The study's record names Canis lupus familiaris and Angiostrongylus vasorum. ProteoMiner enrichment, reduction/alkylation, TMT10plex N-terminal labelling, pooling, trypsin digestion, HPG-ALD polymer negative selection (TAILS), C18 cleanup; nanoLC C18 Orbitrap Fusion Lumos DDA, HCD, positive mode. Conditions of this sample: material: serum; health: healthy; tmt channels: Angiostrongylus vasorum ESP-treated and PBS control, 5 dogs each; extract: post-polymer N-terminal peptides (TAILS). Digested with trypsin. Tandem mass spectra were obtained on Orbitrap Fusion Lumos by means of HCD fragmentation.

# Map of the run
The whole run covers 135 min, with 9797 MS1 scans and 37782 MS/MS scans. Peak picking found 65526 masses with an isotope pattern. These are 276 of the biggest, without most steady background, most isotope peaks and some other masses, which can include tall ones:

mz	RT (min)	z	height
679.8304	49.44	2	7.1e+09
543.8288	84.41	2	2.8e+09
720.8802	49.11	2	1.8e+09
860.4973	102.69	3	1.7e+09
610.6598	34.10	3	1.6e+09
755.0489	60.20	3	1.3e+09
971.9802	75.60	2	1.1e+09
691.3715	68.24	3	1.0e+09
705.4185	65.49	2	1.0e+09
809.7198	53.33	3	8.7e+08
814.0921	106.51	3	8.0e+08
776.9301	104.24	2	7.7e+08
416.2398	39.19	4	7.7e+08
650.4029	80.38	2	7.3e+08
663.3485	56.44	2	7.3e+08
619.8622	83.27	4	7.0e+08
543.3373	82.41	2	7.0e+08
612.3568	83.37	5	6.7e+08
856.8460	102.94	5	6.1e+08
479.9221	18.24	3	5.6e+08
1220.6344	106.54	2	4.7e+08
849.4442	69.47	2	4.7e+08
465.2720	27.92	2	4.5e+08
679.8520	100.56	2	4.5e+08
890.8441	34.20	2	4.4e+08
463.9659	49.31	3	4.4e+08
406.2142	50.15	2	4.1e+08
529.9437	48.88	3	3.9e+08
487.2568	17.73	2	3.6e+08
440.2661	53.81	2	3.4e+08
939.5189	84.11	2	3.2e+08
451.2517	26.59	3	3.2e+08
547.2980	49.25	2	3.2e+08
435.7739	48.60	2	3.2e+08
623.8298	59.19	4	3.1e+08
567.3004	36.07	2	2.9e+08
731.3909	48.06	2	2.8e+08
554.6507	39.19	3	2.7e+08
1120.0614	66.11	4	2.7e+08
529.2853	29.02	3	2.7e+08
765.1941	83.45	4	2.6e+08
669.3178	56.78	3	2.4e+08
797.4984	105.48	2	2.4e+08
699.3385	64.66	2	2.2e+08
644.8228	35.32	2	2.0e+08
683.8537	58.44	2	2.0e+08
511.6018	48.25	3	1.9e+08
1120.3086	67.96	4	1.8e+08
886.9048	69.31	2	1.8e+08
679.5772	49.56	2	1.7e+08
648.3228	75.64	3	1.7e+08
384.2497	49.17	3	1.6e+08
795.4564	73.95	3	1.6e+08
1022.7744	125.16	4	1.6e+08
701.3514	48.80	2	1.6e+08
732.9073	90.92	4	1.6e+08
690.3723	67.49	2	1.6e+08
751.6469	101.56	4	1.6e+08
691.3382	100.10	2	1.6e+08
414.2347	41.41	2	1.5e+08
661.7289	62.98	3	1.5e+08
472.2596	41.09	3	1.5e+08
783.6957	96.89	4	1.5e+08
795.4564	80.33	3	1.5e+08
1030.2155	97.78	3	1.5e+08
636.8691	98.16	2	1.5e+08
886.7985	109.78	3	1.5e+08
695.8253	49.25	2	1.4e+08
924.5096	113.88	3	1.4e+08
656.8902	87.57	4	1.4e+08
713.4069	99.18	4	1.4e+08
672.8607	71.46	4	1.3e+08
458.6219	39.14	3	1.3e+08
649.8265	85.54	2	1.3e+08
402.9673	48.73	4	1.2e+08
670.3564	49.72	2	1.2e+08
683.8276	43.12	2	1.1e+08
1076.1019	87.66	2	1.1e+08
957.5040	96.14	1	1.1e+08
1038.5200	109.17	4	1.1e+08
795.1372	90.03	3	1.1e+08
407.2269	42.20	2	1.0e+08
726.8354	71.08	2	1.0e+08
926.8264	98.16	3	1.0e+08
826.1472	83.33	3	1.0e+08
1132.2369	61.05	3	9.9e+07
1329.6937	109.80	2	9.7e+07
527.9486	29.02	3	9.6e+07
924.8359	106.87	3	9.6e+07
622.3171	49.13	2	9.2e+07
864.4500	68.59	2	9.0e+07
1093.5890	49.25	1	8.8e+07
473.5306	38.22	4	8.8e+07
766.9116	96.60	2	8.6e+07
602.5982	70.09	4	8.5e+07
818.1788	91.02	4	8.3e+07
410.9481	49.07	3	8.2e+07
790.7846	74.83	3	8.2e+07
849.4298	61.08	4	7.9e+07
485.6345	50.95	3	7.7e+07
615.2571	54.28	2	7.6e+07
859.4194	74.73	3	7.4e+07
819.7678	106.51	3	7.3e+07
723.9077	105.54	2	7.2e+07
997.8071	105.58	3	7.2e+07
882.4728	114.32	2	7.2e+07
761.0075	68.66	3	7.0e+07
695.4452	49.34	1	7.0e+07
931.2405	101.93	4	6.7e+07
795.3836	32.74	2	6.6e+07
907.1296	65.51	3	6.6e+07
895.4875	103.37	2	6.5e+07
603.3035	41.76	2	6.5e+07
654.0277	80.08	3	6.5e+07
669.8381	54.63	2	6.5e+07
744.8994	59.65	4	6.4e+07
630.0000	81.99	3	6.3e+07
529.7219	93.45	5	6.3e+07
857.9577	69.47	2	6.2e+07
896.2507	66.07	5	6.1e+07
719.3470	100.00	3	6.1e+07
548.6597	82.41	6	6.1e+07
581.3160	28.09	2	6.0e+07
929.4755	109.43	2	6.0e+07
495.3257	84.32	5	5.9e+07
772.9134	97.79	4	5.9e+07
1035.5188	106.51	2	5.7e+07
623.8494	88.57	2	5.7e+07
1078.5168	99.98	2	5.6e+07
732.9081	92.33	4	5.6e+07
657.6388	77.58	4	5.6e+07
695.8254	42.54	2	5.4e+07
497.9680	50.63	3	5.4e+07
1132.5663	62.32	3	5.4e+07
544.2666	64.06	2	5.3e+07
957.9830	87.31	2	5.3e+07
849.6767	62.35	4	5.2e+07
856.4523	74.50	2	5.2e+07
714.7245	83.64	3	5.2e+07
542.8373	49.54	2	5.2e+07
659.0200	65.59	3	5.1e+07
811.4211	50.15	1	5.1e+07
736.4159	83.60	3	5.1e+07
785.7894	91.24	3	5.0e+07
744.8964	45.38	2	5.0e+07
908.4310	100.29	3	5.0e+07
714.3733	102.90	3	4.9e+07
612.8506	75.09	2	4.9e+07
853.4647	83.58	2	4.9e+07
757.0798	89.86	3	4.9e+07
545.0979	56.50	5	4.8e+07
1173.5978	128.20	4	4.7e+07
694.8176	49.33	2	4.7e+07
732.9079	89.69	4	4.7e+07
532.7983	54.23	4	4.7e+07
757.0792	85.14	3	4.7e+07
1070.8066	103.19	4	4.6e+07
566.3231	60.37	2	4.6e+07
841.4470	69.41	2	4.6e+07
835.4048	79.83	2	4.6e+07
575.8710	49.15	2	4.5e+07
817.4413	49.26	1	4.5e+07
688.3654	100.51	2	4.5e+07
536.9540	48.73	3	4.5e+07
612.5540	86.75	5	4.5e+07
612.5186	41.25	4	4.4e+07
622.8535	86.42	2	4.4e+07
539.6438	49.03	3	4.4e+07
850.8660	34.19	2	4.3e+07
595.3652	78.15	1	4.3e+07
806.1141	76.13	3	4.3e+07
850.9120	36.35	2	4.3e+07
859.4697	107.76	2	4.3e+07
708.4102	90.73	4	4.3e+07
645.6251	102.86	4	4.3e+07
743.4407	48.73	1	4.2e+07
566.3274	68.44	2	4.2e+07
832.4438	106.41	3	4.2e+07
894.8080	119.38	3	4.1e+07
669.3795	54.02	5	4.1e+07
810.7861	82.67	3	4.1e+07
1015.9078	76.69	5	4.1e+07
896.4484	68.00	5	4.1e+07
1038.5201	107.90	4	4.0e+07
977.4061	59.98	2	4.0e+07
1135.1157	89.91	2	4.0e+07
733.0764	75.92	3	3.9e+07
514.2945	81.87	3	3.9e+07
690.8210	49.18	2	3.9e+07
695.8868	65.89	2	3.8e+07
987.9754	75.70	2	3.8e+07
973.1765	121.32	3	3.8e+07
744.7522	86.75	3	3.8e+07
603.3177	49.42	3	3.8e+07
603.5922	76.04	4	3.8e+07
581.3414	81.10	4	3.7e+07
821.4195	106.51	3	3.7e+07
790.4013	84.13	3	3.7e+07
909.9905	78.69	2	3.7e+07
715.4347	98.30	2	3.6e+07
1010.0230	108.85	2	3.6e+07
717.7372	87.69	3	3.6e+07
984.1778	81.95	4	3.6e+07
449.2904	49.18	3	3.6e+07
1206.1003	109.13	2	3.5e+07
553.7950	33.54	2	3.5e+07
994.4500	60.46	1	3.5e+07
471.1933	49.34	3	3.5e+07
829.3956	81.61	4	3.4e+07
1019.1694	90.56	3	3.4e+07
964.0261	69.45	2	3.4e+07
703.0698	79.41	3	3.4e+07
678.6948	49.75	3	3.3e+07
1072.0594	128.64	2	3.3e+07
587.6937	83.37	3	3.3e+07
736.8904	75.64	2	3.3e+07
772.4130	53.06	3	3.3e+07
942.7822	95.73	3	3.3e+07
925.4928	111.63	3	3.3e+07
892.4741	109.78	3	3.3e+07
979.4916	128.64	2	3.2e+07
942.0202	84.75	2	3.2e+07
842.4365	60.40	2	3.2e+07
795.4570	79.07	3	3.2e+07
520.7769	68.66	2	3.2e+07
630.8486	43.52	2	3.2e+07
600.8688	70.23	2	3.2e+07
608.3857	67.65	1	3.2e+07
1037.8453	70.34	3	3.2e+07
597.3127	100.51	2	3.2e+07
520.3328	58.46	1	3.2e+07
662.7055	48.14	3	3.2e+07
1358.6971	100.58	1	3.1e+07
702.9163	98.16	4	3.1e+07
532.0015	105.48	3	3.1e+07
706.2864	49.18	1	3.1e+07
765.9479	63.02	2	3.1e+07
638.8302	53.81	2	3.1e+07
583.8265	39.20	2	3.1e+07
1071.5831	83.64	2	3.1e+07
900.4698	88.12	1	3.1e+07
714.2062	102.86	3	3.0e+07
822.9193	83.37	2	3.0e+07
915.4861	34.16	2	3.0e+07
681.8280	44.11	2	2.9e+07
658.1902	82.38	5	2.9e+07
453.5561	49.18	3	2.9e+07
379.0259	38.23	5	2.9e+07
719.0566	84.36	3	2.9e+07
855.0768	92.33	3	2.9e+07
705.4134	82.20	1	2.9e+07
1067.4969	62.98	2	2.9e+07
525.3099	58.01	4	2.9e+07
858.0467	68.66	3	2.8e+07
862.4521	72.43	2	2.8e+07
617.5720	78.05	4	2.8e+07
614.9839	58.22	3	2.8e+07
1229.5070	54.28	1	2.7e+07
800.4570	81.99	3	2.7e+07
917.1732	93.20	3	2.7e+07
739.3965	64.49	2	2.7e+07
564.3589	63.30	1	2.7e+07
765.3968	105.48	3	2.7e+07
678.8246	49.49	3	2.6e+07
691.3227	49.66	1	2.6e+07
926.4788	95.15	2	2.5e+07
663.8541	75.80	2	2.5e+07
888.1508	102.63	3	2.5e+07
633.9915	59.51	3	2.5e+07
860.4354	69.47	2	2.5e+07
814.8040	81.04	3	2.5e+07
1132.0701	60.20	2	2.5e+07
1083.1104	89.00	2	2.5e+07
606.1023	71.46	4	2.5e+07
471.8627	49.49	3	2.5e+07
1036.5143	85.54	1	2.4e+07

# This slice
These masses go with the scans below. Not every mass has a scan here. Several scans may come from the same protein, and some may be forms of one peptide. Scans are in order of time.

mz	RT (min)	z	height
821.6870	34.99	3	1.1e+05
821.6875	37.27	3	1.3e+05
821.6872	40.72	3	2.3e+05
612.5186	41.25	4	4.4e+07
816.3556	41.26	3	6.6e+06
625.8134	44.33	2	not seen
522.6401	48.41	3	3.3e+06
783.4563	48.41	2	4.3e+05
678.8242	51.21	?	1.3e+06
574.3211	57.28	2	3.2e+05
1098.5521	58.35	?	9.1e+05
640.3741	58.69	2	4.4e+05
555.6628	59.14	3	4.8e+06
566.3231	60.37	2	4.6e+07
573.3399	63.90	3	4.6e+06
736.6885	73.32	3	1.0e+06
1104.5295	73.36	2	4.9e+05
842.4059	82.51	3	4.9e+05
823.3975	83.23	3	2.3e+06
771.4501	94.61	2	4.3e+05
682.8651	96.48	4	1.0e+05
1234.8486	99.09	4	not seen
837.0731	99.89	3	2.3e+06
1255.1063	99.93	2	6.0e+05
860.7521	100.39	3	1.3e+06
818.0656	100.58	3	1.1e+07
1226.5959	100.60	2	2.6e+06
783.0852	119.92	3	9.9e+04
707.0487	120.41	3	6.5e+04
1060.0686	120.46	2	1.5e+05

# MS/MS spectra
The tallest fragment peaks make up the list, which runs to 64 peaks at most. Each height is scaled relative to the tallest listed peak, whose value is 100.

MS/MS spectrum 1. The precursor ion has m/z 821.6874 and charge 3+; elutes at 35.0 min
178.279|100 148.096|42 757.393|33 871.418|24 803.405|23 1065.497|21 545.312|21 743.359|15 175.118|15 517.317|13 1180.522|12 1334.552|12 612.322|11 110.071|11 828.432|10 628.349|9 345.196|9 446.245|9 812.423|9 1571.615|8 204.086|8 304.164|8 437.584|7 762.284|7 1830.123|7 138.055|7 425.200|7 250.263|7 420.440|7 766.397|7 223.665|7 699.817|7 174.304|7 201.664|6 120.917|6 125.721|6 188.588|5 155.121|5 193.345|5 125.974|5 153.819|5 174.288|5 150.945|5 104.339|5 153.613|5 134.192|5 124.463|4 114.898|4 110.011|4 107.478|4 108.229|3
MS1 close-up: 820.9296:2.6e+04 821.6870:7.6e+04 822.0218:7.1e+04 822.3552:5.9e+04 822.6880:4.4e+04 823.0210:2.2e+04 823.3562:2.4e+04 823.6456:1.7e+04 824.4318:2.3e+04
Possible peptides:
1. (tmt)-DTVM(ox)EAC(cam)C(cam)ADGHQMATQHR | 0.99
Source protein: Fibulin-1 (FBLN1, A0A8P0P8W2, Canis lupus)
Ion assignments:
110.071  immonium H
175.118  y1
345.196  b1
446.245  b2
517.317  a3
545.312  b3
612.322  y5
628.349  b4-CH4SO
743.359  y6
757.393  b5-CH4SO
828.432  b6-CH4SO
871.418  y7
1065.497  y9
1180.522  y10
1334.552  b10-CH4SO
1571.615  y13

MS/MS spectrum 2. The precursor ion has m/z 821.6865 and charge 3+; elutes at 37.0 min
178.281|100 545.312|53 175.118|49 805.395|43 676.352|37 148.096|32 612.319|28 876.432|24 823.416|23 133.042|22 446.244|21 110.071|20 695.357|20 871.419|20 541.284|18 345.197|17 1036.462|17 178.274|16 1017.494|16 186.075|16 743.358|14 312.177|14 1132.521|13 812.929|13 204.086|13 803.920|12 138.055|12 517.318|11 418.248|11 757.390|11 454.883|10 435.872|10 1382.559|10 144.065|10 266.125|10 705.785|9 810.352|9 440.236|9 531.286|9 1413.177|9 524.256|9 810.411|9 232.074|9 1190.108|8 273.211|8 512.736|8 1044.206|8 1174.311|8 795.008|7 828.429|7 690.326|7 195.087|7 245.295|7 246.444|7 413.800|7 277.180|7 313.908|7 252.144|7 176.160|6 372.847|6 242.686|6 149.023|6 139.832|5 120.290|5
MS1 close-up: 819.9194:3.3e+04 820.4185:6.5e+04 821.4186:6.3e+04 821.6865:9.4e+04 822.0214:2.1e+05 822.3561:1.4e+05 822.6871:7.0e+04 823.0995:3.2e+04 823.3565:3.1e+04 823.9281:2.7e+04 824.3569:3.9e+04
Same precursor as scan 1, but 2 min later. A modification may sit on another residue here, which would move the fragments between the two sites. Recurring here: scan 1's b1, b2, b3, y1, y5, y6 and y7.
Possible peptides:
1. (tmt)-DTVMEAC(cam)C(cam)ADGH(ox)QMATQHR | 0.95
Source protein: Fibulin-1 (FBLN1, A0A8P0P8W2, Canis lupus)
Ion assignments:
110.071  immonium H
133.042  immonium C(cam)
175.118  y1
232.074  internal AC(cam)
266.125  internal QH
312.177  y2
345.197  b1
418.248  a2
440.236  y3
446.244  b2
512.736  y8++
517.318  a3
524.256  y4-NH3
541.284  y4
545.312  b3
612.319  y5
676.352  b4
705.785  y12-NH3++
743.358  y6
805.395  b5
871.419  y7
876.432  b6
1036.462  b7
1382.559  b10

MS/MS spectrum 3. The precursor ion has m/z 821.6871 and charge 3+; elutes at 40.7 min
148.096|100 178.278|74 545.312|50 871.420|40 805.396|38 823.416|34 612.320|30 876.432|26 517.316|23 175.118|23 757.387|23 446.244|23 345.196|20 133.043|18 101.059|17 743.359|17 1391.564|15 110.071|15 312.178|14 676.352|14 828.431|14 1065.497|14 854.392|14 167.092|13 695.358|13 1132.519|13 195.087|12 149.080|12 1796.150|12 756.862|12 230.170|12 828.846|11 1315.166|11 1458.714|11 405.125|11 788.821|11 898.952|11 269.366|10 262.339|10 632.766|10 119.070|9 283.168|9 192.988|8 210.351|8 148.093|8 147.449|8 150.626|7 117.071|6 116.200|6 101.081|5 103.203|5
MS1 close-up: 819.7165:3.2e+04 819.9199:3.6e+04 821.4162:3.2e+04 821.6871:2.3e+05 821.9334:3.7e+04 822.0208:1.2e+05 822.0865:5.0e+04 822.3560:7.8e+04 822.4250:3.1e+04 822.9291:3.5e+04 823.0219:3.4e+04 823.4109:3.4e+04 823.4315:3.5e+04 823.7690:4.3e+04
Same precursor as scan 1, but 6 min later. A modification may sit on another residue here, which would move the fragments between the two sites. Shared peaks include that scan's b1, b2, b3, y1, y5, y6 and y7.
Possible peptides:
1. (tmt)-DTVMEAC(cam)C(cam)ADGH(ox)QMATQHR | 0.95
Source protein: Fibulin-1 (FBLN1, A0A8P0P8W2, Canis lupus)
Ion assignments:
110.071  immonium H
133.043  immonium C(cam)
175.118  y1
230.170  cleaved tag
312.178  y2
345.196  b1
446.244  b2
517.316  a3
545.312  b3
612.320  y5
676.352  b4
743.359  y6
805.396  b5
854.392  y7-NH3
871.420  y7
876.432  b6

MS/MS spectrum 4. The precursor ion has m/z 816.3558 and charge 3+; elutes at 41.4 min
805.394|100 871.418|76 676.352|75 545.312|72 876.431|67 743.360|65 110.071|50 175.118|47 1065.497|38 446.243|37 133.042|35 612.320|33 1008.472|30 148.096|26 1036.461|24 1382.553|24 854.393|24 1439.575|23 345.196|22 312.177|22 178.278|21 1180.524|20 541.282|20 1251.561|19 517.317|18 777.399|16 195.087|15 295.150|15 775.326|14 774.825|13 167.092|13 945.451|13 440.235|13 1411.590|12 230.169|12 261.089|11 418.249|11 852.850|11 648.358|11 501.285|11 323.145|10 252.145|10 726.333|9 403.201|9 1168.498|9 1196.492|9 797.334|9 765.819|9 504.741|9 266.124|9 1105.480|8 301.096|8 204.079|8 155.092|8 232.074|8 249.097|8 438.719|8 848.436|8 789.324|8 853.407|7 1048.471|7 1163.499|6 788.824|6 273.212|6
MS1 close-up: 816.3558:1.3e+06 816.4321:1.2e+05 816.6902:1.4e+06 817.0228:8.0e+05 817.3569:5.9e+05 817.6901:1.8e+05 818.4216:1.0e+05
Against scan 2, the neutral mass is about 15.99 Da lighter. Shared peaks include scan 2's b10, y1, y2, y3, y4, y5, y6 and y7. Shifted by that mass, divided by the ion's charge: that scan's y8++ to 504.741.
Possible peptides:
1. (tmt)-DTVMEAC(cam)C(cam)ADGHQMATQHR | 0.99
Source protein: Fibulin-1 (FBLN1, A0A8P0P8W2, Canis lupus)
Ion assignments:
110.071  immonium H
133.042  immonium C(cam)
167.092  internal GH-CO
175.118  y1
195.087  internal GH
204.079  internal AC(cam)-CO
230.169  cleaved tag
232.074  internal AC(cam)
261.089  internal ME
266.124  internal HQ
295.150  y2-NH3
312.177  y2
323.145  internal GHQ
345.196  b1
418.249  a2
440.235  y3
446.243  b2
504.741  y8++
517.317  a3
541.282  y4
545.312  b3
612.320  y5
648.358  a4
676.352  b4
726.333  y6-NH3
743.360  y6
777.399  a5
788.824  b12++
789.324  b12++ iso1
805.394  b5
848.436  a6
852.850  b13++
853.407  y7-H2O
854.393  y7-NH3
871.418  y7
876.431  b6
1008.472  y8
1036.461  b7
1048.471  y9-NH3
1065.497  y9
1163.499  y10-NH3
1168.498  a8
1180.524  y10
1196.492  b8
1251.561  y11
1382.553  b10
1411.590  y12
1439.575  b11

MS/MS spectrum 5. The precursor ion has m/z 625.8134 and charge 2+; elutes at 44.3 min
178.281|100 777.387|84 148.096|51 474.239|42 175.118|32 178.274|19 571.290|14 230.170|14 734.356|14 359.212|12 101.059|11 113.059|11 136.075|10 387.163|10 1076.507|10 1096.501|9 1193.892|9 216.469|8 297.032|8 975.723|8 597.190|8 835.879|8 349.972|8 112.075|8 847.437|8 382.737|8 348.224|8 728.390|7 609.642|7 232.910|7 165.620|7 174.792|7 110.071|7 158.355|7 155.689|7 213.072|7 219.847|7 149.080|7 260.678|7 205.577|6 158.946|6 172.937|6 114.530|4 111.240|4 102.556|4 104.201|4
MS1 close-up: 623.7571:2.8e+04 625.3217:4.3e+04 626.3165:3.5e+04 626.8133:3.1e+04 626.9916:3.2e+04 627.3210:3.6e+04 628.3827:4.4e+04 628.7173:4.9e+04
Possible peptides:
1. (tmt)-EDPYLNDR | 0.99
Source protein: Fibulin-1 (FBLN1, A0A8P0P8W2, Canis lupus)
Ion assignments:
136.075  immonium Y
175.118  y1
230.170  cleaved tag
359.212  b1
387.163  y3-NH3
474.239  b2
571.290  b3
734.356  b4
777.387  y6
847.437  b5
1076.507  b7

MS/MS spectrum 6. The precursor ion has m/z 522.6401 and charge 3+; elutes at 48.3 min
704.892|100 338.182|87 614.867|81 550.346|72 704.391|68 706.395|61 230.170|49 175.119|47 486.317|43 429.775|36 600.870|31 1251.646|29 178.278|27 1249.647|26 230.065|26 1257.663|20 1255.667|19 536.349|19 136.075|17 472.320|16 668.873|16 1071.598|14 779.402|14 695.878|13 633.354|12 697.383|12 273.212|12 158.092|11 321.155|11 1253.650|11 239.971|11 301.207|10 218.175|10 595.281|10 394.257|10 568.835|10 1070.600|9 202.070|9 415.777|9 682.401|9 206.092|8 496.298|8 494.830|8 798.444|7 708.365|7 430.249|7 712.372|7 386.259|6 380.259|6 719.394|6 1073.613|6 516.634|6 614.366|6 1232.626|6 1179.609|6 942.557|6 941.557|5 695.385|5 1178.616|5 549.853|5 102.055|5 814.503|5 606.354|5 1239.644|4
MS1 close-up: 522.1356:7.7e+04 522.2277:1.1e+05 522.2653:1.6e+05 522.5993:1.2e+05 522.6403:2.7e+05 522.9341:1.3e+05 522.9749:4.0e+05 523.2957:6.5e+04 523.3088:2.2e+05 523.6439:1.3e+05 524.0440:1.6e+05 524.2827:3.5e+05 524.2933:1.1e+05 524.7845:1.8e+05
Possible peptides:
1. (tmt)-AEK(tmt)ALQEYR | 0.99
Source protein: Clusterin (CLU, P25473, Canis lupus)
Ion assignments:
102.055  immonium E
136.075  immonium Y
158.092  y1-NH3
175.119  y1
230.170  cleaved tag
273.212  a1
301.207  b1
321.155  y2-NH3
338.182  y2
394.257  b3++
429.775  b4++
430.249  b2
486.317  b5++
516.634  parent-H2O+++
550.346  b6++
568.835  y7++
595.281  y4
606.354  b7-NH3++
614.867  b7++
633.354  y8++
708.365  y5
779.402  y6

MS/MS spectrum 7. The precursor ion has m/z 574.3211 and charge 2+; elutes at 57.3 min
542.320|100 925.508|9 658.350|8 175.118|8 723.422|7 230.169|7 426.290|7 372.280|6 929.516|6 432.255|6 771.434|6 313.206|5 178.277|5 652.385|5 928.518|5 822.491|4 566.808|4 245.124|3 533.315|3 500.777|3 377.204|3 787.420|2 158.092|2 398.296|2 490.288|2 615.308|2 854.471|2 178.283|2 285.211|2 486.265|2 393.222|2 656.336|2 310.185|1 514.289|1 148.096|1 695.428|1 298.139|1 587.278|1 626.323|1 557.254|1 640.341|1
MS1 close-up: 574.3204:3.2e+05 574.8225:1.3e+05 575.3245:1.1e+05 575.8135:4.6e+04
Possible peptides:
1. (tmt)-M(ox)IPEAVSR | 0.99
Source protein: Clusterin (CLU, P25473, Canis lupus)
Ion assignments:
158.092  y1-NH3
175.118  y1
230.169  cleaved tag
245.124  y2-NH3
377.204  b1
426.290  b2-CH4SO
432.255  y4
490.288  b2
542.320  parent-CH4SO++
640.341  y6-H2O
652.385  b4-CH4SO
658.350  y6
723.422  b5-CH4SO
771.434  y7
787.420  b5
822.491  b6-CH4SO

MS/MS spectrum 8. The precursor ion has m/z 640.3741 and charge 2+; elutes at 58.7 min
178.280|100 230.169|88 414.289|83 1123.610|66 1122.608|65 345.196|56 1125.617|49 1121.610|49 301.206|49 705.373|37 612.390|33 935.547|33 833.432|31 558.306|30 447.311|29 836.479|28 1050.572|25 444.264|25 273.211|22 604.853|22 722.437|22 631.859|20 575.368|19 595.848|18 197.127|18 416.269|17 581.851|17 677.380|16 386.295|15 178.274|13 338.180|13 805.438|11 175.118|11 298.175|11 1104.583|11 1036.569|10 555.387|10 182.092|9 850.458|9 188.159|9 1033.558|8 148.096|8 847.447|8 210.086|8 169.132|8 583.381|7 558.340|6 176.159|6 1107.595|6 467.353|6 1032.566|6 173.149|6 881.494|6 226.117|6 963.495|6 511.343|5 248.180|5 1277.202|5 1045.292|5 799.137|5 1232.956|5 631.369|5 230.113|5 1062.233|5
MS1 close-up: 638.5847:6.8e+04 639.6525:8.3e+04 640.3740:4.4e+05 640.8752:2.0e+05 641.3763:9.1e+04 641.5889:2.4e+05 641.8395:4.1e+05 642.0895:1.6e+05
Possible peptides:
1. (tmt)-N(deam)VNFQAK(tmt) | 0.45
2. (tmt)-N(deam)NVFQAK(tmt) | 0.30
The order of two neighbouring residues is in doubt.
Ion assignments, taking the likeliest candidate:
230.169  cleaved tag
345.196  b1
416.269  a2
444.264  b2
447.311  y2
558.306  b3
558.340  y3-NH3
575.368  y3
631.369  parent-H2O++
631.859  parent-NH3++
677.380  a4
705.373  b4
722.437  y4
805.438  a5
833.432  b5
836.479  y5
935.547  y6

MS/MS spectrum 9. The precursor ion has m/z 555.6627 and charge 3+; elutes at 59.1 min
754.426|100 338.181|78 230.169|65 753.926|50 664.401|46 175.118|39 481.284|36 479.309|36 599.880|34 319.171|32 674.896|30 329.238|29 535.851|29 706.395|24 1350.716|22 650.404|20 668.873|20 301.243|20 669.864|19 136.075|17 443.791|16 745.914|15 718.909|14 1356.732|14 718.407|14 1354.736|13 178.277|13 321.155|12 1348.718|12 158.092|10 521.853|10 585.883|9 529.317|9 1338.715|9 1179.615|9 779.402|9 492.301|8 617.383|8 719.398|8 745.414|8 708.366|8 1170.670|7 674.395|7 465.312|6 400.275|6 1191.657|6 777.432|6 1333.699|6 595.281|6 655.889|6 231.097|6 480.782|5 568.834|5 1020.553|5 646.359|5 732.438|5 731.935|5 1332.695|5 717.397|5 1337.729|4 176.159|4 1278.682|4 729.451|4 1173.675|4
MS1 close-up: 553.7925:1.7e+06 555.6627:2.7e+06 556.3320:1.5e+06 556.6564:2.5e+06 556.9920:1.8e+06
Compared with scan 6, the neutral mass is about 99.07 Da heavier. Shared peaks include scan 6's y1, y2, y4, y5, y6 and y7++. Moved by the same mass, divided by the ion's charge: scan 6's b1 to 400.275 (b2 here), b2 to 529.317 (b3 here), b3++ to 443.791 (b4++ here), b4++ to 479.309 (b5++ here), b5++ to 535.851 (b6++ here).
Possible peptides:
1. (tmt)-VAEK(tmt)ALQEYR | 0.99
Source protein: Clusterin (CLU, P25473, Canis lupus)
Ion assignments:
136.075  immonium Y
158.092  y1-NH3
175.118  y1
230.169  cleaved tag
301.243  a1
321.155  y2-NH3
329.238  b1
338.181  y2
400.275  b2
443.791  b4++
479.309  b5++
529.317  b3
535.851  b6++
568.834  y7++
595.281  y4
599.880  b7++
655.889  b8-NH3++
664.401  b8++
668.873  y9++
708.366  y5
779.402  y6

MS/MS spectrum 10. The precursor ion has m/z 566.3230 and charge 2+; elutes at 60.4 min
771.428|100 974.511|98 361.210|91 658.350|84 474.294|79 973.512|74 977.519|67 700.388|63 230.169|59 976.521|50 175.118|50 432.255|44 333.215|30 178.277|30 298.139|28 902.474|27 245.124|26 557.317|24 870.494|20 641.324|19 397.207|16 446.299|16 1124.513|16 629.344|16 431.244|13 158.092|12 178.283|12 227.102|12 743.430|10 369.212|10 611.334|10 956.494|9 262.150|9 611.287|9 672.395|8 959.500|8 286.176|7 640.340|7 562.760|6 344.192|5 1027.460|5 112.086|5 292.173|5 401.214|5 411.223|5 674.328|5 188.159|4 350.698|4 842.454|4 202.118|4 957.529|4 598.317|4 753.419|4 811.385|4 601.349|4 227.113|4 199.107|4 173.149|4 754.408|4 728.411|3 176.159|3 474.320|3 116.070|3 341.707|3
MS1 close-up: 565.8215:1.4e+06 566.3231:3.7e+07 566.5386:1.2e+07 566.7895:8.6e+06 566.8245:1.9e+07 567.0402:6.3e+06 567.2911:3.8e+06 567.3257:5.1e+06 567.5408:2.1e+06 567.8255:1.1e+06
Relative to scan 7, this peptide measures about 16.00 Da lighter. Shared peaks include that scan's y1, y4 and y6. Moved by the same mass: scan 7's b1 to 361.210, b2 to 474.294, b5 to 771.428.
Possible peptides:
1. (tmt)-MIPEAVSR | 0.99
Source protein: Clusterin (CLU, P25473, Canis lupus)
Ion assignments:
112.086  immonium R-NH3
158.092  y1-NH3
175.118  y1
199.107  internal PE-CO
227.102  internal PE
230.169  cleaved tag
245.124  y2-NH3
262.150  y2
298.139  internal PEA
333.215  a1
344.192  y3-NH3
361.210  b1
397.207  internal PEAV
411.223  internal IPEA
432.255  y4
446.299  a2
474.294  b2
557.317  parent-H2O++
640.340  y6-H2O
641.324  y6-NH3
658.350  y6
672.395  a4
700.388  b4
743.430  a5
753.419  b5-H2O
754.408  y7-NH3
771.428  b5
870.494  b6
957.529  b7

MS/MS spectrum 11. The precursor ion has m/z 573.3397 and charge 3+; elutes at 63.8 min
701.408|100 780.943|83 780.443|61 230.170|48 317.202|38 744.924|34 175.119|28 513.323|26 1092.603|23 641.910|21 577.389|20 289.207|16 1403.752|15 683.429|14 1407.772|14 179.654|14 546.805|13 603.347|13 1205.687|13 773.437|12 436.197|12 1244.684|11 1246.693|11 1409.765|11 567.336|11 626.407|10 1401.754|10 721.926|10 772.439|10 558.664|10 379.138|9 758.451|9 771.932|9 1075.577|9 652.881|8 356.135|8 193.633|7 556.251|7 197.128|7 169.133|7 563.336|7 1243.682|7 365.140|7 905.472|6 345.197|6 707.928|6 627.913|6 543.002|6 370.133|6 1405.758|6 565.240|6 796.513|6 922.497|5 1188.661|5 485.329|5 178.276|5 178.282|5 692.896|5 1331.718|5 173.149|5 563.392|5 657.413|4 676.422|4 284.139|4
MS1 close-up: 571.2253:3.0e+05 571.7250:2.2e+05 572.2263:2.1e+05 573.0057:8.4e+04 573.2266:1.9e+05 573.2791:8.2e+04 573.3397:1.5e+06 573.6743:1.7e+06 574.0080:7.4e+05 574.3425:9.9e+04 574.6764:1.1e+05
Possible peptides:
1. (tmt)-SPVLGLK(tmt)EC(cam)TR | 0.99
Source protein: Prosaposin (A0A8C0N508, Canis lupus)
Ion assignments:
169.133  internal PV-CO
175.119  y1
197.128  internal PV
230.170  cleaved tag
289.207  a1
317.202  b1
436.197  y3
485.329  a3
513.323  b3
546.805  y7++
565.240  y4
567.336  parent-H2O+++
577.389  b7++
603.347  y8++
626.407  b4
641.910  b8++
652.881  y9++
657.413  internal GLK(tmt)E
683.429  b5
692.896  y10-NH3++
701.408  y10++
721.926  b9++
796.513  b6
905.472  y5-NH3
922.497  y5
1075.577  y7-NH3
1092.603  y7
1188.661  y8-NH3
1205.687  y8

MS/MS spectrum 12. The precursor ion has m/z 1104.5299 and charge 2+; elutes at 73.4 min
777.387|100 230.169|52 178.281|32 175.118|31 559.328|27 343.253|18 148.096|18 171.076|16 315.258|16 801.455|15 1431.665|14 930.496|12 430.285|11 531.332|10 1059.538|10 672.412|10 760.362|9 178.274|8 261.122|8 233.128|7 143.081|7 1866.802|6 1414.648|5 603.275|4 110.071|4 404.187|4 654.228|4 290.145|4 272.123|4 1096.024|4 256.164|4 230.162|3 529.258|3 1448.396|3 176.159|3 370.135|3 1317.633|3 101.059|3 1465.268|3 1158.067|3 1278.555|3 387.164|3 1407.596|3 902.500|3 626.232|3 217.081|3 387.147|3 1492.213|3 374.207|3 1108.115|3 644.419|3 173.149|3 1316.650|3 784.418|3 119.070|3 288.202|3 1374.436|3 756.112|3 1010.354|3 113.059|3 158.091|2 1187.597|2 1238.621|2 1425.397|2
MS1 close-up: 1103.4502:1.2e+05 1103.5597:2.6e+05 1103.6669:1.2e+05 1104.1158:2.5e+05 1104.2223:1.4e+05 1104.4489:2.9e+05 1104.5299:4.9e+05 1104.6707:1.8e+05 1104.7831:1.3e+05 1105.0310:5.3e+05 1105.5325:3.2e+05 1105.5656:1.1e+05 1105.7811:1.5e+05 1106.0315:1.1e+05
Relative to scan 5, the neutral mass is about 957.43 Da heavier. The peaks in common include scan 5's y1 and y6. Moved by the same mass: scan 5's b1 to 1316.650 (b9 here), b2 to 1431.665 (b10 here).
Possible peptides:
1. (tmt)-ISEIEEEQEDPYLNDR | 0.99
Source protein: Fibulin-1 (FBLN1, A0A8P0P8W2, Canis lupus)
Ion assignments:
158.091  y1-NH3
175.118  y1
217.081  internal SE
230.169  cleaved tag
233.128  internal PY-CO
261.122  internal PY
290.145  y2
315.258  a1
343.253  b1
374.207  internal PYL
387.147  internal EEQ
387.164  y3-NH3
404.187  y3
430.285  b2
531.332  a3
559.328  b3
603.275  internal PYLND
644.419  a4
672.412  b4
760.362  y6-NH3
777.387  y6
801.455  b5
902.500  a6
930.496  b6
1059.538  b7
1187.597  b8
1278.555  y10
1316.650  b9
1407.596  y11
1414.648  b10-NH3
1431.665  b10

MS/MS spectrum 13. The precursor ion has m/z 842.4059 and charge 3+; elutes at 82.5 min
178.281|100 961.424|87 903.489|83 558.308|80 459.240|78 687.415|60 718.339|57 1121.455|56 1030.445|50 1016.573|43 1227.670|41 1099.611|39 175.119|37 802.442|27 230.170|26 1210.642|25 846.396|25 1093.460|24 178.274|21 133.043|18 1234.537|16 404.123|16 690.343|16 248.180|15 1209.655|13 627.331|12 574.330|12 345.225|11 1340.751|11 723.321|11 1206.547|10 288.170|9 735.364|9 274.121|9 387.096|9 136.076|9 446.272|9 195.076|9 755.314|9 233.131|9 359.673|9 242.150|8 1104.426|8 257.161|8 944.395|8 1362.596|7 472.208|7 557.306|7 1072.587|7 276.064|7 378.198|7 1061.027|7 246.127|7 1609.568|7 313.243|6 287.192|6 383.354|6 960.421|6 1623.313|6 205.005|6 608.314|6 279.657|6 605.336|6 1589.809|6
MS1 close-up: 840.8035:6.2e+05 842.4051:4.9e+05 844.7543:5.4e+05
Possible peptides:
1. (tmt)-GGDVC(cam)QDC(cam)IQM(ox)ITDIQTAVR | 0.99
Source protein: Prosaposin (A0A8C0N508, Canis lupus)
Ion assignments:
133.043  immonium C(cam)
175.119  y1
230.170  cleaved tag
242.150  internal IQ
246.127  internal C(cam)I-CO
257.161  y2-NH3
274.121  internal C(cam)I
276.064  internal DC(cam)
287.192  b1
345.225  y3
404.123  internal C(cam)QD
446.272  y4
459.240  b3
557.306  y5-NH3
558.308  b4
574.330  y5
687.415  y6
690.343  a5
718.339  b5
802.442  y7
846.396  b6
903.489  y8
944.395  b7-NH3
961.424  b7
1016.573  y9
1093.460  a8
1099.611  y10-CH4SO
1104.426  b8-NH3
1121.455  b8
1206.547  a9
1227.670  y11-CH4SO
1234.537  b9
1340.751  y12-CH4SO
1362.596  b10

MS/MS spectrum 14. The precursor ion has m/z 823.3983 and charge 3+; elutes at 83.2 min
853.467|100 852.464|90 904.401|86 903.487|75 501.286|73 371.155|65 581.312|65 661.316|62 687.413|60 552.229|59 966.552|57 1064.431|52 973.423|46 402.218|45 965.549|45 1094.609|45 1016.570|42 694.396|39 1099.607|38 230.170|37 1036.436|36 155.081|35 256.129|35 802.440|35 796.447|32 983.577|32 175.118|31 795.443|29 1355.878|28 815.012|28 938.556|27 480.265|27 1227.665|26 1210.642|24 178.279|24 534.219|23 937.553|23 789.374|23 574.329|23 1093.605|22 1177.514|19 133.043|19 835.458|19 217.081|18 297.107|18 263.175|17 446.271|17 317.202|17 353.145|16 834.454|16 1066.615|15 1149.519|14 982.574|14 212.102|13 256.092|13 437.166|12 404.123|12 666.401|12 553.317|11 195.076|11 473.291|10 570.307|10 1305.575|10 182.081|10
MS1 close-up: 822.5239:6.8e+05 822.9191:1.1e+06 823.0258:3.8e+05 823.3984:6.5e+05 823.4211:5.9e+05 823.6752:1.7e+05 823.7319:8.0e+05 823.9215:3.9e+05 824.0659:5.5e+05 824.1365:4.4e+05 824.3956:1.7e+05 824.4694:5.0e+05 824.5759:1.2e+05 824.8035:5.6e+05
Compared with scan 13, the neutral mass is about 57.02 Da lighter. The peaks in common include scan 13's y1, y4, y5, y6, y7, y8 and y9. Shifted by that mass: scan 13's b3 to 402.218 (b2 here), b4 to 501.286 (b3 here), b5 to 661.316 (b4 here), b6 to 789.374 (b5 here), b7 to 904.401 (b6 here).
Possible peptides:
1. (tmt)-GDVC(cam)QDC(cam)IQM(ox)ITDIQTAVR | 0.99
Source protein: Prosaposin (A0A8C0N508, Canis lupus)
Ion assignments:
133.043  immonium C(cam)
175.118  y1
230.170  cleaved tag
402.218  b2
404.123  internal C(cam)QD
446.271  y4
473.291  a3
501.286  b3
574.329  y5
661.316  b4
687.413  y6
789.374  b5
802.440  y7
903.487  y8
904.401  b6
1016.570  y9
1036.436  a7
1064.431  b7
1099.607  y10-CH4SO
1149.519  a8
1177.514  b8
1227.665  y11-CH4SO
1305.575  b9

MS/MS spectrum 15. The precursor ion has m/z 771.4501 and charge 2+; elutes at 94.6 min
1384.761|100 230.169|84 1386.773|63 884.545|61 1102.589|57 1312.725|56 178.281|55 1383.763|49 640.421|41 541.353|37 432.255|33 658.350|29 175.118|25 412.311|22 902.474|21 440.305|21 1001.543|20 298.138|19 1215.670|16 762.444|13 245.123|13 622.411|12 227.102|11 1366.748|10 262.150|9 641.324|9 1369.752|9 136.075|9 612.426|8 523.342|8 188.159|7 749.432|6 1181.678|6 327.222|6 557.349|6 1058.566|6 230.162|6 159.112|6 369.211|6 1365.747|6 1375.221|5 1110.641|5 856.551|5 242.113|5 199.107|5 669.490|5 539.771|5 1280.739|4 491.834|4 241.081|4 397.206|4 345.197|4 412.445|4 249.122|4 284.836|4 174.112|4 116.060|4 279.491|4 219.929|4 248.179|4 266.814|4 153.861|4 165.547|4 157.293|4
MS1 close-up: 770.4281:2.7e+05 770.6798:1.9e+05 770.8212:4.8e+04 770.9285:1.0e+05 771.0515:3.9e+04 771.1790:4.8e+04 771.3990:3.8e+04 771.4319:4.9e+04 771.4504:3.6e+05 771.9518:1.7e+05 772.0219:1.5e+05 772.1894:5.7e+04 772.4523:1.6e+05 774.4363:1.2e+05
Relative to scan 10, this peptide measures about 410.25 Da heavier. Shared peaks include scan 10's y1, y2, y4 and y6. Moved by the same mass: that scan's b2 to 884.545 (b6 here), b4 to 1110.641 (b8 here), b5 to 1181.678 (b9 here), b6 to 1280.739 (b10 here).
Possible peptides:
1. (tmt)-PITVMIPEAVSR | 0.99
Source protein: Clusterin (CLU, P25473, Canis lupus)
Ion assignments:
175.118  y1
199.107  internal PE-CO
227.102  internal PE
230.169  cleaved tag
245.123  y2-NH3
262.150  y2
298.138  internal PEA
327.222  b1
397.206  internal PEAV
412.311  a2
432.255  y4
440.305  b2
523.342  b3-H2O
541.353  b3
612.426  a4
622.411  b4-H2O
640.421  b4
641.324  y6-NH3
658.350  y6
762.444  parent-H2O++
856.551  a6
884.545  b6
902.474  y8
1001.543  y9
1102.589  y10
1110.641  b8
1181.678  b9
1215.670  y11
1280.739  b10

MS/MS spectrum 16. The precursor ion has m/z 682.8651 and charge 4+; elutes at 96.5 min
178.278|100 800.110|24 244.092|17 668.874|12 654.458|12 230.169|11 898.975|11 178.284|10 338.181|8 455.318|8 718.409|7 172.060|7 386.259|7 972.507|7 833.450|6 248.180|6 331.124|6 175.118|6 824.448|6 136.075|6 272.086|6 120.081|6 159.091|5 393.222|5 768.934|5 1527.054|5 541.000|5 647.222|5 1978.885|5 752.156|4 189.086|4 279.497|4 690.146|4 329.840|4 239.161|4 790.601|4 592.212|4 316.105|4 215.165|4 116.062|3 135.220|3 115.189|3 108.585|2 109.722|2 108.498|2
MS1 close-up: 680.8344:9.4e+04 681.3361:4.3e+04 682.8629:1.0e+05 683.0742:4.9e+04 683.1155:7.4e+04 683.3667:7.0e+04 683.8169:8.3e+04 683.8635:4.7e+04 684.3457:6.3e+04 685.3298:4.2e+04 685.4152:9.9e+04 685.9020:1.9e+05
Possible peptides:
1. (tmt)-NNPK(succ)FMETVAEK(tmt)ALQEYR isolated at M+2 | 0.40
Source protein: Clusterin (CLU, P25473, Canis lupus), if the peptide is right
Ion assignments:
120.081  immonium F
136.075  immonium Y
175.118  y1
230.169  cleaved tag
338.181  y2
668.874  y9++
718.409  y10++
768.934  y11++
824.448  y12-H2O++
833.450  y12++
898.975  y13++
972.507  y14++

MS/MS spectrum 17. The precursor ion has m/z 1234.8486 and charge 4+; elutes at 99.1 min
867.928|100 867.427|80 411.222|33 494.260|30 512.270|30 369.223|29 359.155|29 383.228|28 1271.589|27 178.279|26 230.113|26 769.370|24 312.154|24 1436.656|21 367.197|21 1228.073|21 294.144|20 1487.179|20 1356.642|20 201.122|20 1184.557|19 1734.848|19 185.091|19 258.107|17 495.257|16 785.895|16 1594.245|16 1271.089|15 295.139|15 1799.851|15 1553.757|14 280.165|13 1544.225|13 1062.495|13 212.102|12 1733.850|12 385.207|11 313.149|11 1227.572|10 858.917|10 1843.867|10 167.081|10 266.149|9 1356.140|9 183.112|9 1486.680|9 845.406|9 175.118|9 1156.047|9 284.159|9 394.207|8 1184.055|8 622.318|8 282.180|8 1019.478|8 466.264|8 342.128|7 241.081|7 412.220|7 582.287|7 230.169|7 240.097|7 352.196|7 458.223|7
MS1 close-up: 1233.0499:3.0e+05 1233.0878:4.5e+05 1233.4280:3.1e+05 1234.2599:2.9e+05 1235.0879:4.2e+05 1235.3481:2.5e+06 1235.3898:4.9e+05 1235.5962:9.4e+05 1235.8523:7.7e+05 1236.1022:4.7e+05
Possible peptides:
1. (tmt)-ILM(ox)LHLLAADTVMEAC(cam)C(cam)ADGHQMATQHRDC(cam)SLPYTSESK(tmt) isolated at M+1 | 0.30
2. (tmt)-ILMLHLLAADTVM(ox)EAC(cam)C(cam)ADGHQMATQHRDC(cam)SLPYTSESK(tmt) isolated at M+1 | 0.15
3. (tmt)-ILMLHLLAADTVMEAC(cam)C(cam)ADGHQM(ox)ATQHRDC(cam)SLPYTSESK(tmt) isolated at M+1 | 0.10
Localization is not certain.
Source protein: Fibulin-1 (FBLN1, A0A8P0P8W2, Canis lupus), if the peptide is right
Ion assignments, taking the likeliest candidate:
230.169  cleaved tag
512.270  y7-NH3++
1019.478  y15++
1184.557  y18++

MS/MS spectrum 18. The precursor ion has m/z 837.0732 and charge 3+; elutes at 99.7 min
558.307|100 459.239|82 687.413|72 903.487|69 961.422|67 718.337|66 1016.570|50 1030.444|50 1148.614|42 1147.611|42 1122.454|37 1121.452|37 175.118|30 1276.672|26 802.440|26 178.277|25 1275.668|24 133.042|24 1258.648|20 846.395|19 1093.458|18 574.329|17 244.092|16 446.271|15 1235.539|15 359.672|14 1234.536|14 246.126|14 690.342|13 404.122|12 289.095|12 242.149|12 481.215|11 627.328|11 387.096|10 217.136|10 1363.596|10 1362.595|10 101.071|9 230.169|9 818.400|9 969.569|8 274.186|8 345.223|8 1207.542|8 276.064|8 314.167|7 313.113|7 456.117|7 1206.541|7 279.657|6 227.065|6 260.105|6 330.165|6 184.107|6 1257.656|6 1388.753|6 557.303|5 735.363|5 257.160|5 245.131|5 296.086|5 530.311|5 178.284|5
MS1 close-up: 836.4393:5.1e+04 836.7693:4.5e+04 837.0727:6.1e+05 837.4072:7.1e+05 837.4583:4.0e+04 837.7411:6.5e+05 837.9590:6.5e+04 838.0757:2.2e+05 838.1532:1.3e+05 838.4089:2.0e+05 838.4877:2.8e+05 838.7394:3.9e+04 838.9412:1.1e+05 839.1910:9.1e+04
Against scan 13, this peptide measures about 16.00 Da lighter. Recurring here: scan 13's y1, y3, y4, y5, y6, y7, y8 and y9.
Possible peptides:
1. (tmt)-GGDVC(cam)QDC(cam)IQMITDIQTAVR | 0.99
Source protein: Prosaposin (A0A8C0N508, Canis lupus)
Ion assignments:
101.071  immonium Q
133.042  immonium C(cam)
175.118  y1
217.136  internal MI-CO
230.169  cleaved tag
242.149  internal IQ
244.092  internal QD
245.131  internal MI
257.160  y2-NH3
260.105  internal VC(cam)
274.186  y2
276.064  internal DC(cam)
289.095  internal C(cam)Q
330.165  internal ITD
345.223  y3
404.122  internal C(cam)QD
446.271  y4
459.239  b3
530.311  a4
557.303  y5-NH3
558.307  b4
574.329  y5
687.413  y6
690.342  a5
718.337  b5
802.440  y7
818.400  a6
846.395  b6
903.487  y8
961.422  b7
1016.570  y9
1093.458  a8
1121.452  b8
1122.454  b8 iso1
1147.611  y10
1148.614  y10 iso1
1206.541  a9
1207.542  a9 iso1
1234.536  b9
1235.539  b9 iso1
1257.656  y11-H2O
1258.648  y11-NH3
1275.668  y11
1276.672  y11 iso1
1362.595  b10
1363.596  b10 iso1
1388.753  y12

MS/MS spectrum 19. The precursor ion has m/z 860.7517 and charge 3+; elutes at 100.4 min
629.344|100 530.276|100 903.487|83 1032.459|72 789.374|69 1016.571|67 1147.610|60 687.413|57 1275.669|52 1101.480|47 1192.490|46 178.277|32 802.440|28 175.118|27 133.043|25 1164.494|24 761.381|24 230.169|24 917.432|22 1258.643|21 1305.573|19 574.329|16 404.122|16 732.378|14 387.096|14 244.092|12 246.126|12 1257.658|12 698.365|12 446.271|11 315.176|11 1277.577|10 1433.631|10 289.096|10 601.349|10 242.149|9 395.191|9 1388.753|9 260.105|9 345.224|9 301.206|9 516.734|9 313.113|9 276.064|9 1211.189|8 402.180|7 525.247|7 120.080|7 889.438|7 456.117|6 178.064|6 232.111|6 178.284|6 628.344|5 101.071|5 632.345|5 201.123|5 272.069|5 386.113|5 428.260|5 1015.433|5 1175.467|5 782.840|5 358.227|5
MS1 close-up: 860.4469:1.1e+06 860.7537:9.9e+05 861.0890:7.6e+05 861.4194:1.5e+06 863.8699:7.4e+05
Against scan 18, the neutral mass is about 71.04 Da heavier. Recurring here: scan 18's y5, y6, y7, y8, y9, y10, y11 and y12. Moved by the same mass: scan 18's b3 to 530.276 (b4 here), b4 to 629.344 (b5 here), b5 to 789.374 (b6 here), b6 to 917.432 (b7 here), b7 to 1032.459 (b8 here).
Possible peptides:
1. (tmt)-AGGDVC(cam)QDC(cam)IQMITDIQTAVR | 0.99
Source protein: Prosaposin (A0A8C0N508, Canis lupus)
Ion assignments:
101.071  immonium Q
133.043  immonium C(cam)
175.118  y1
230.169  cleaved tag
232.111  internal VC(cam)-CO
242.149  internal IQ
244.092  internal QD
260.105  internal VC(cam)
276.064  internal DC(cam)
289.096  internal C(cam)Q
301.206  b1
345.224  y3
358.227  b2
402.180  internal C(cam)IQ
404.122  internal C(cam)QD
428.260  y4-H2O
446.271  y4
530.276  b4
574.329  y5
601.349  a5
629.344  b5
687.413  y6
761.381  a6
789.374  b6
802.440  y7
889.438  a7
903.487  y8
917.432  b7
1015.433  b8-NH3
1016.571  y9
1032.459  b8
1147.610  y10
1164.494  a9
1175.467  b9-NH3
1192.490  b9
1257.658  y11-H2O
1258.643  y11-NH3
1275.669  y11
1277.577  a10
1305.573  b10
1388.753  y12
1433.631  b11

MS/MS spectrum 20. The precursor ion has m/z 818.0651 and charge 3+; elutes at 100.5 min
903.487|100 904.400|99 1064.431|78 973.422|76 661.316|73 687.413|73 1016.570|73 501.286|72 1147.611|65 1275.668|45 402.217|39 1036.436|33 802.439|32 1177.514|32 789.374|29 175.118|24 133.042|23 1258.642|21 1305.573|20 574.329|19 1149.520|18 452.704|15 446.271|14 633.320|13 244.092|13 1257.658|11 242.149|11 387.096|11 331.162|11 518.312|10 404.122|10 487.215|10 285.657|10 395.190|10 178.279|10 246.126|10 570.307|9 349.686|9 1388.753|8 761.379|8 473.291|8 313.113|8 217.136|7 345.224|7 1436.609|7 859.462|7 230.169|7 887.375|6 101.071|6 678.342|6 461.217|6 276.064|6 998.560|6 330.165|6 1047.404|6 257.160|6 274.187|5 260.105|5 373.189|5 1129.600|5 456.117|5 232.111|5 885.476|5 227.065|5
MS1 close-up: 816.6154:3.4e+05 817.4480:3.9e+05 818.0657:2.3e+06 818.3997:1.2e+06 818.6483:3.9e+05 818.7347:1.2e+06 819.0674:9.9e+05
Relative to scan 14, the neutral mass is about 16.00 Da lighter. Recurring here: that scan's b9, y1, y4, y5, y6, y7, y8 and y9.
Possible peptides:
1. (tmt)-GDVC(cam)QDC(cam)IQMITDIQTAVR | 0.99
Source protein: Prosaposin (A0A8C0N508, Canis lupus)
Ion assignments:
101.071  immonium Q
133.042  immonium C(cam)
175.118  y1
230.169  cleaved tag
232.111  internal VC(cam)-CO
242.149  internal IQ
244.092  internal QD
257.160  y2-NH3
260.105  internal VC(cam)
274.187  y2
276.064  internal DC(cam)
330.165  internal ITD
345.224  y3
373.189  internal IQM
402.217  b2
404.122  internal C(cam)QD
446.271  y4
473.291  a3
501.286  b3
574.329  y5
633.320  a4
661.316  b4
687.413  y6
761.379  a5
789.374  b5
802.439  y7
885.476  y8-H2O
887.375  b6-NH3
903.487  y8
904.400  b6
998.560  y9-H2O
1016.570  y9
1036.436  a7
1047.404  b7-NH3
1064.431  b7
1129.600  y10-H2O
1147.611  y10
1149.520  a8
1177.514  b8
1257.658  y11-H2O
1258.642  y11-NH3
1275.668  y11
1305.573  b9
1388.753  y12
1436.609  b10

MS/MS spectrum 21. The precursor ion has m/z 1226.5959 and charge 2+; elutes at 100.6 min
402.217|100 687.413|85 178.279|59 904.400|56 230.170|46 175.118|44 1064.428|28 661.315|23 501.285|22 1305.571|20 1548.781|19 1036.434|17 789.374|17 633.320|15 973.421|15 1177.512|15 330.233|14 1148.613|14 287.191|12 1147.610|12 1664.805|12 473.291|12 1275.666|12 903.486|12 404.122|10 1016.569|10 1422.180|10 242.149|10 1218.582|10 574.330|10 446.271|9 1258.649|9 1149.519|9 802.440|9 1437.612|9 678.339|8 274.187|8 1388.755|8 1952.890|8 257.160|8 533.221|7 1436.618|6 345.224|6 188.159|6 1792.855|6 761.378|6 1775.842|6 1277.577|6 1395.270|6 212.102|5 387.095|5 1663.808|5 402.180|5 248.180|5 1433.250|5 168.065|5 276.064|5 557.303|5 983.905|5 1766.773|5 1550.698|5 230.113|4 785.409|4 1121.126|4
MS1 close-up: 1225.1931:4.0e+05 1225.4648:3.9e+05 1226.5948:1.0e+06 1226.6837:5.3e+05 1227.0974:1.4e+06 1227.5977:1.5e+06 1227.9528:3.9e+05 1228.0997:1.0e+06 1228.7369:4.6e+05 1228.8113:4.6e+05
The same neutral mass as scan 20, in a different charge state and at about the same time. Shared peaks include scan 20's y5, y6, y7, y8, y9, y10, y11 and y12.
Possible peptides:
1. (tmt)-GDVC(cam)QDC(cam)IQMITDIQTAVR | 0.99
Source protein: Prosaposin (A0A8C0N508, Canis lupus)
Ion assignments:
175.118  y1
212.102  internal QT-H2O
230.113  internal QT
230.170  cleaved tag
242.149  internal IQ
257.160  y2-NH3
274.187  y2
276.064  internal DC(cam)
287.191  b1
345.224  y3
402.180  internal C(cam)IQ
402.217  b2
404.122  internal C(cam)QD
446.271  y4
473.291  a3
501.285  b3
533.221  internal C(cam)IQM
557.303  y5-NH3
574.330  y5
633.320  a4
661.315  b4
687.413  y6
761.378  a5
785.409  y7-NH3
789.374  b5
802.440  y7
903.486  y8
904.400  b6
1016.569  y9
1036.434  a7
1064.428  b7
1147.610  y10
1148.613  y10 iso1
1149.519  a8
1177.512  b8
1258.649  y11-NH3
1275.666  y11
1277.577  a9
1305.571  b9
1388.755  y12
1436.618  b10
1437.612  b10 iso1
1548.781  y13
1663.808  y14

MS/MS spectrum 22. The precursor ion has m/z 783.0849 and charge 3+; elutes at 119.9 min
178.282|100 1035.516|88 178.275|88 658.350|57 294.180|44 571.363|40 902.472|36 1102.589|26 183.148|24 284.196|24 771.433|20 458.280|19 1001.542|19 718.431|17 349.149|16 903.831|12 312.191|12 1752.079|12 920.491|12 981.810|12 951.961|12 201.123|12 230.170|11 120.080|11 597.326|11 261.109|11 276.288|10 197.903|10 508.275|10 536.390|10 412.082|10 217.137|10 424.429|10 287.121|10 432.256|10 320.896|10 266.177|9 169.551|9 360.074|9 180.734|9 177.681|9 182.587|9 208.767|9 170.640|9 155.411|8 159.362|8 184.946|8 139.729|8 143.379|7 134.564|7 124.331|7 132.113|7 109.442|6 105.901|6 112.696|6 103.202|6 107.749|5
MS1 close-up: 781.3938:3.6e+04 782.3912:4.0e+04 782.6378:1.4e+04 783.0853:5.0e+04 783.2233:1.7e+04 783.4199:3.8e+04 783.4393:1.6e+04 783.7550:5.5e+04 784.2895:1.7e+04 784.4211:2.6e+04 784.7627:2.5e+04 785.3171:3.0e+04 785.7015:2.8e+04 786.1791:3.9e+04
Compared with scan 15, the neutral mass is about 805.35 Da heavier. Shared peaks include scan 15's y4, y6, y8, y9 and y10.
Possible peptides:
1. (tmt)-K(succ)LFDSDPITVMIPEAVSR | 0.90
Source protein: Clusterin (CLU, P25473, Canis lupus)
Ion assignments:
120.080  immonium F
230.170  cleaved tag
294.180  internal PIT-H2O
312.191  internal PIT
432.256  y4
458.280  b1
571.363  b2
658.350  y6
718.431  b3
771.433  y7
902.472  y8
920.491  b5
1001.542  y9
1035.516  b6
1102.589  y10

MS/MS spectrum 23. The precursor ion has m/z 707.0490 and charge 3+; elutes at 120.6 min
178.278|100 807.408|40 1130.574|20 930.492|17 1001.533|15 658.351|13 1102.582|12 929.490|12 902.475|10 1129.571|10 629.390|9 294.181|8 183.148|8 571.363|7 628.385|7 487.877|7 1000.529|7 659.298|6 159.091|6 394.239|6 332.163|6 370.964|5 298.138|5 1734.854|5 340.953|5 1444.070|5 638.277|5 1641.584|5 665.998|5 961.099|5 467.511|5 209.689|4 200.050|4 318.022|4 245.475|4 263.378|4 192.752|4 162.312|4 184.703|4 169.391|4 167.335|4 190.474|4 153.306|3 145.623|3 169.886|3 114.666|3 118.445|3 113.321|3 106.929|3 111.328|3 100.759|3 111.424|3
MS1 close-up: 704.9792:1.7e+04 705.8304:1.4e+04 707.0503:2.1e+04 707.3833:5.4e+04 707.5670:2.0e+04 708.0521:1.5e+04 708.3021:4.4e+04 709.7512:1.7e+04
Relative to scan 15, the neutral mass is about 577.24 Da heavier. Shared peaks include scan 15's y6, y8 and y10.
Possible peptides:
1. (tmt)-LFDSDPITVMIPEAVSR | 0.90
Source protein: Clusterin (CLU, P25473, Canis lupus)
Ion assignments:
298.138  internal PEA
332.163  internal TVM
658.351  y6
807.408  b5
902.475  y8
1102.582  y10

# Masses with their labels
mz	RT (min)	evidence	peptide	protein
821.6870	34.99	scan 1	(tmt)-DTVM(ox)EAC(cam)C(cam)ADGHQMATQHR	FBLN1
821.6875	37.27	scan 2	(tmt)-DTVMEAC(cam)C(cam)ADGH(ox)QMATQHR	FBLN1
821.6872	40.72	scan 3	(tmt)-DTVMEAC(cam)C(cam)ADGH(ox)QMATQHR	FBLN1
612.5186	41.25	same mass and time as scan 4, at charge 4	(tmt)-DTVMEAC(cam)C(cam)ADGHQMATQHR	FBLN1
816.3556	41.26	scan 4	(tmt)-DTVMEAC(cam)C(cam)ADGHQMATQHR	FBLN1
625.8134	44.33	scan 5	(tmt)-EDPYLNDR	FBLN1
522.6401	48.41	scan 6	(tmt)-AEK(tmt)ALQEYR	CLU
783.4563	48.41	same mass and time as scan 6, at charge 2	(tmt)-AEK(tmt)ALQEYR	CLU
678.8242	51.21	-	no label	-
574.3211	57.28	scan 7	(tmt)-M(ox)IPEAVSR	CLU
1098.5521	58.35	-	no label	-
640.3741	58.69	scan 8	(tmt)-N(deam)VNFQAK(tmt) (only a guess)	-
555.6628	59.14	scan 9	(tmt)-VAEK(tmt)ALQEYR	CLU
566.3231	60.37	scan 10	(tmt)-MIPEAVSR	CLU
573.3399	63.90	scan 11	(tmt)-SPVLGLK(tmt)EC(cam)TR	Prosaposin (A0A8C0N508)
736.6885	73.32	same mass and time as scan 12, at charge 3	(tmt)-ISEIEEEQEDPYLNDR	FBLN1
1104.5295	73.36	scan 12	(tmt)-ISEIEEEQEDPYLNDR	FBLN1
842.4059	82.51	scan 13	(tmt)-GGDVC(cam)QDC(cam)IQM(ox)ITDIQTAVR	Prosaposin (A0A8C0N508)
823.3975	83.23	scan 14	(tmt)-GDVC(cam)QDC(cam)IQM(ox)ITDIQTAVR	Prosaposin (A0A8C0N508)
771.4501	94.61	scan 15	(tmt)-PITVMIPEAVSR	CLU
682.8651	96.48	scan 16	(tmt)-NNPK(succ)FMETVAEK(tmt)ALQEYR isolated at M+2 (only a guess)	CLU, if the peptide is right
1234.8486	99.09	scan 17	(tmt)-ILM(ox)LHLLAADTVMEAC(cam)C(cam)ADGHQMATQHRDC(cam)SLPYTSESK(tmt) isolated at M+1 (only a guess)	FBLN1, if the peptide is right
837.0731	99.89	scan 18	(tmt)-GGDVC(cam)QDC(cam)IQMITDIQTAVR	Prosaposin (A0A8C0N508)
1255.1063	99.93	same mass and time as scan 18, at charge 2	(tmt)-GGDVC(cam)QDC(cam)IQMITDIQTAVR	Prosaposin (A0A8C0N508)
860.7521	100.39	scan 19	(tmt)-AGGDVC(cam)QDC(cam)IQMITDIQTAVR	Prosaposin (A0A8C0N508)
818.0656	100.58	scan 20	(tmt)-GDVC(cam)QDC(cam)IQMITDIQTAVR	Prosaposin (A0A8C0N508)
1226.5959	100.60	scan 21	(tmt)-GDVC(cam)QDC(cam)IQMITDIQTAVR	Prosaposin (A0A8C0N508)
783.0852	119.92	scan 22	(tmt)-K(succ)LFDSDPITVMIPEAVSR	CLU
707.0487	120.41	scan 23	(tmt)-LFDSDPITVMIPEAVSR	CLU
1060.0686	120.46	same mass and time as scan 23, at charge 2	(tmt)-LFDSDPITVMIPEAVSR	CLU

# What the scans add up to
- Scans 1, 2, 3, 4, 5 and 12: 3 peptides of Fibulin-1 (FBLN1, A0A8P0P8W2, Canis lupus). These scans cover residues 86-104 and 223-238 of its 762 residues. Scan 17 may belong here too.
- Scans 6, 7, 9, 10, 15, 22 and 23: 6 peptides of Clusterin (CLU, P25473, Canis lupus). These scans cover residues 404-421 and 430-439 of its 445 residues. Scan 16 may belong here too.
- Scans 11, 13, 14, 18, 19, 20 and 21: 4 peptides of Prosaposin (A0A8C0N508, Canis lupus). These scans cover residues 17-27 and 193-213 of its 527 residues.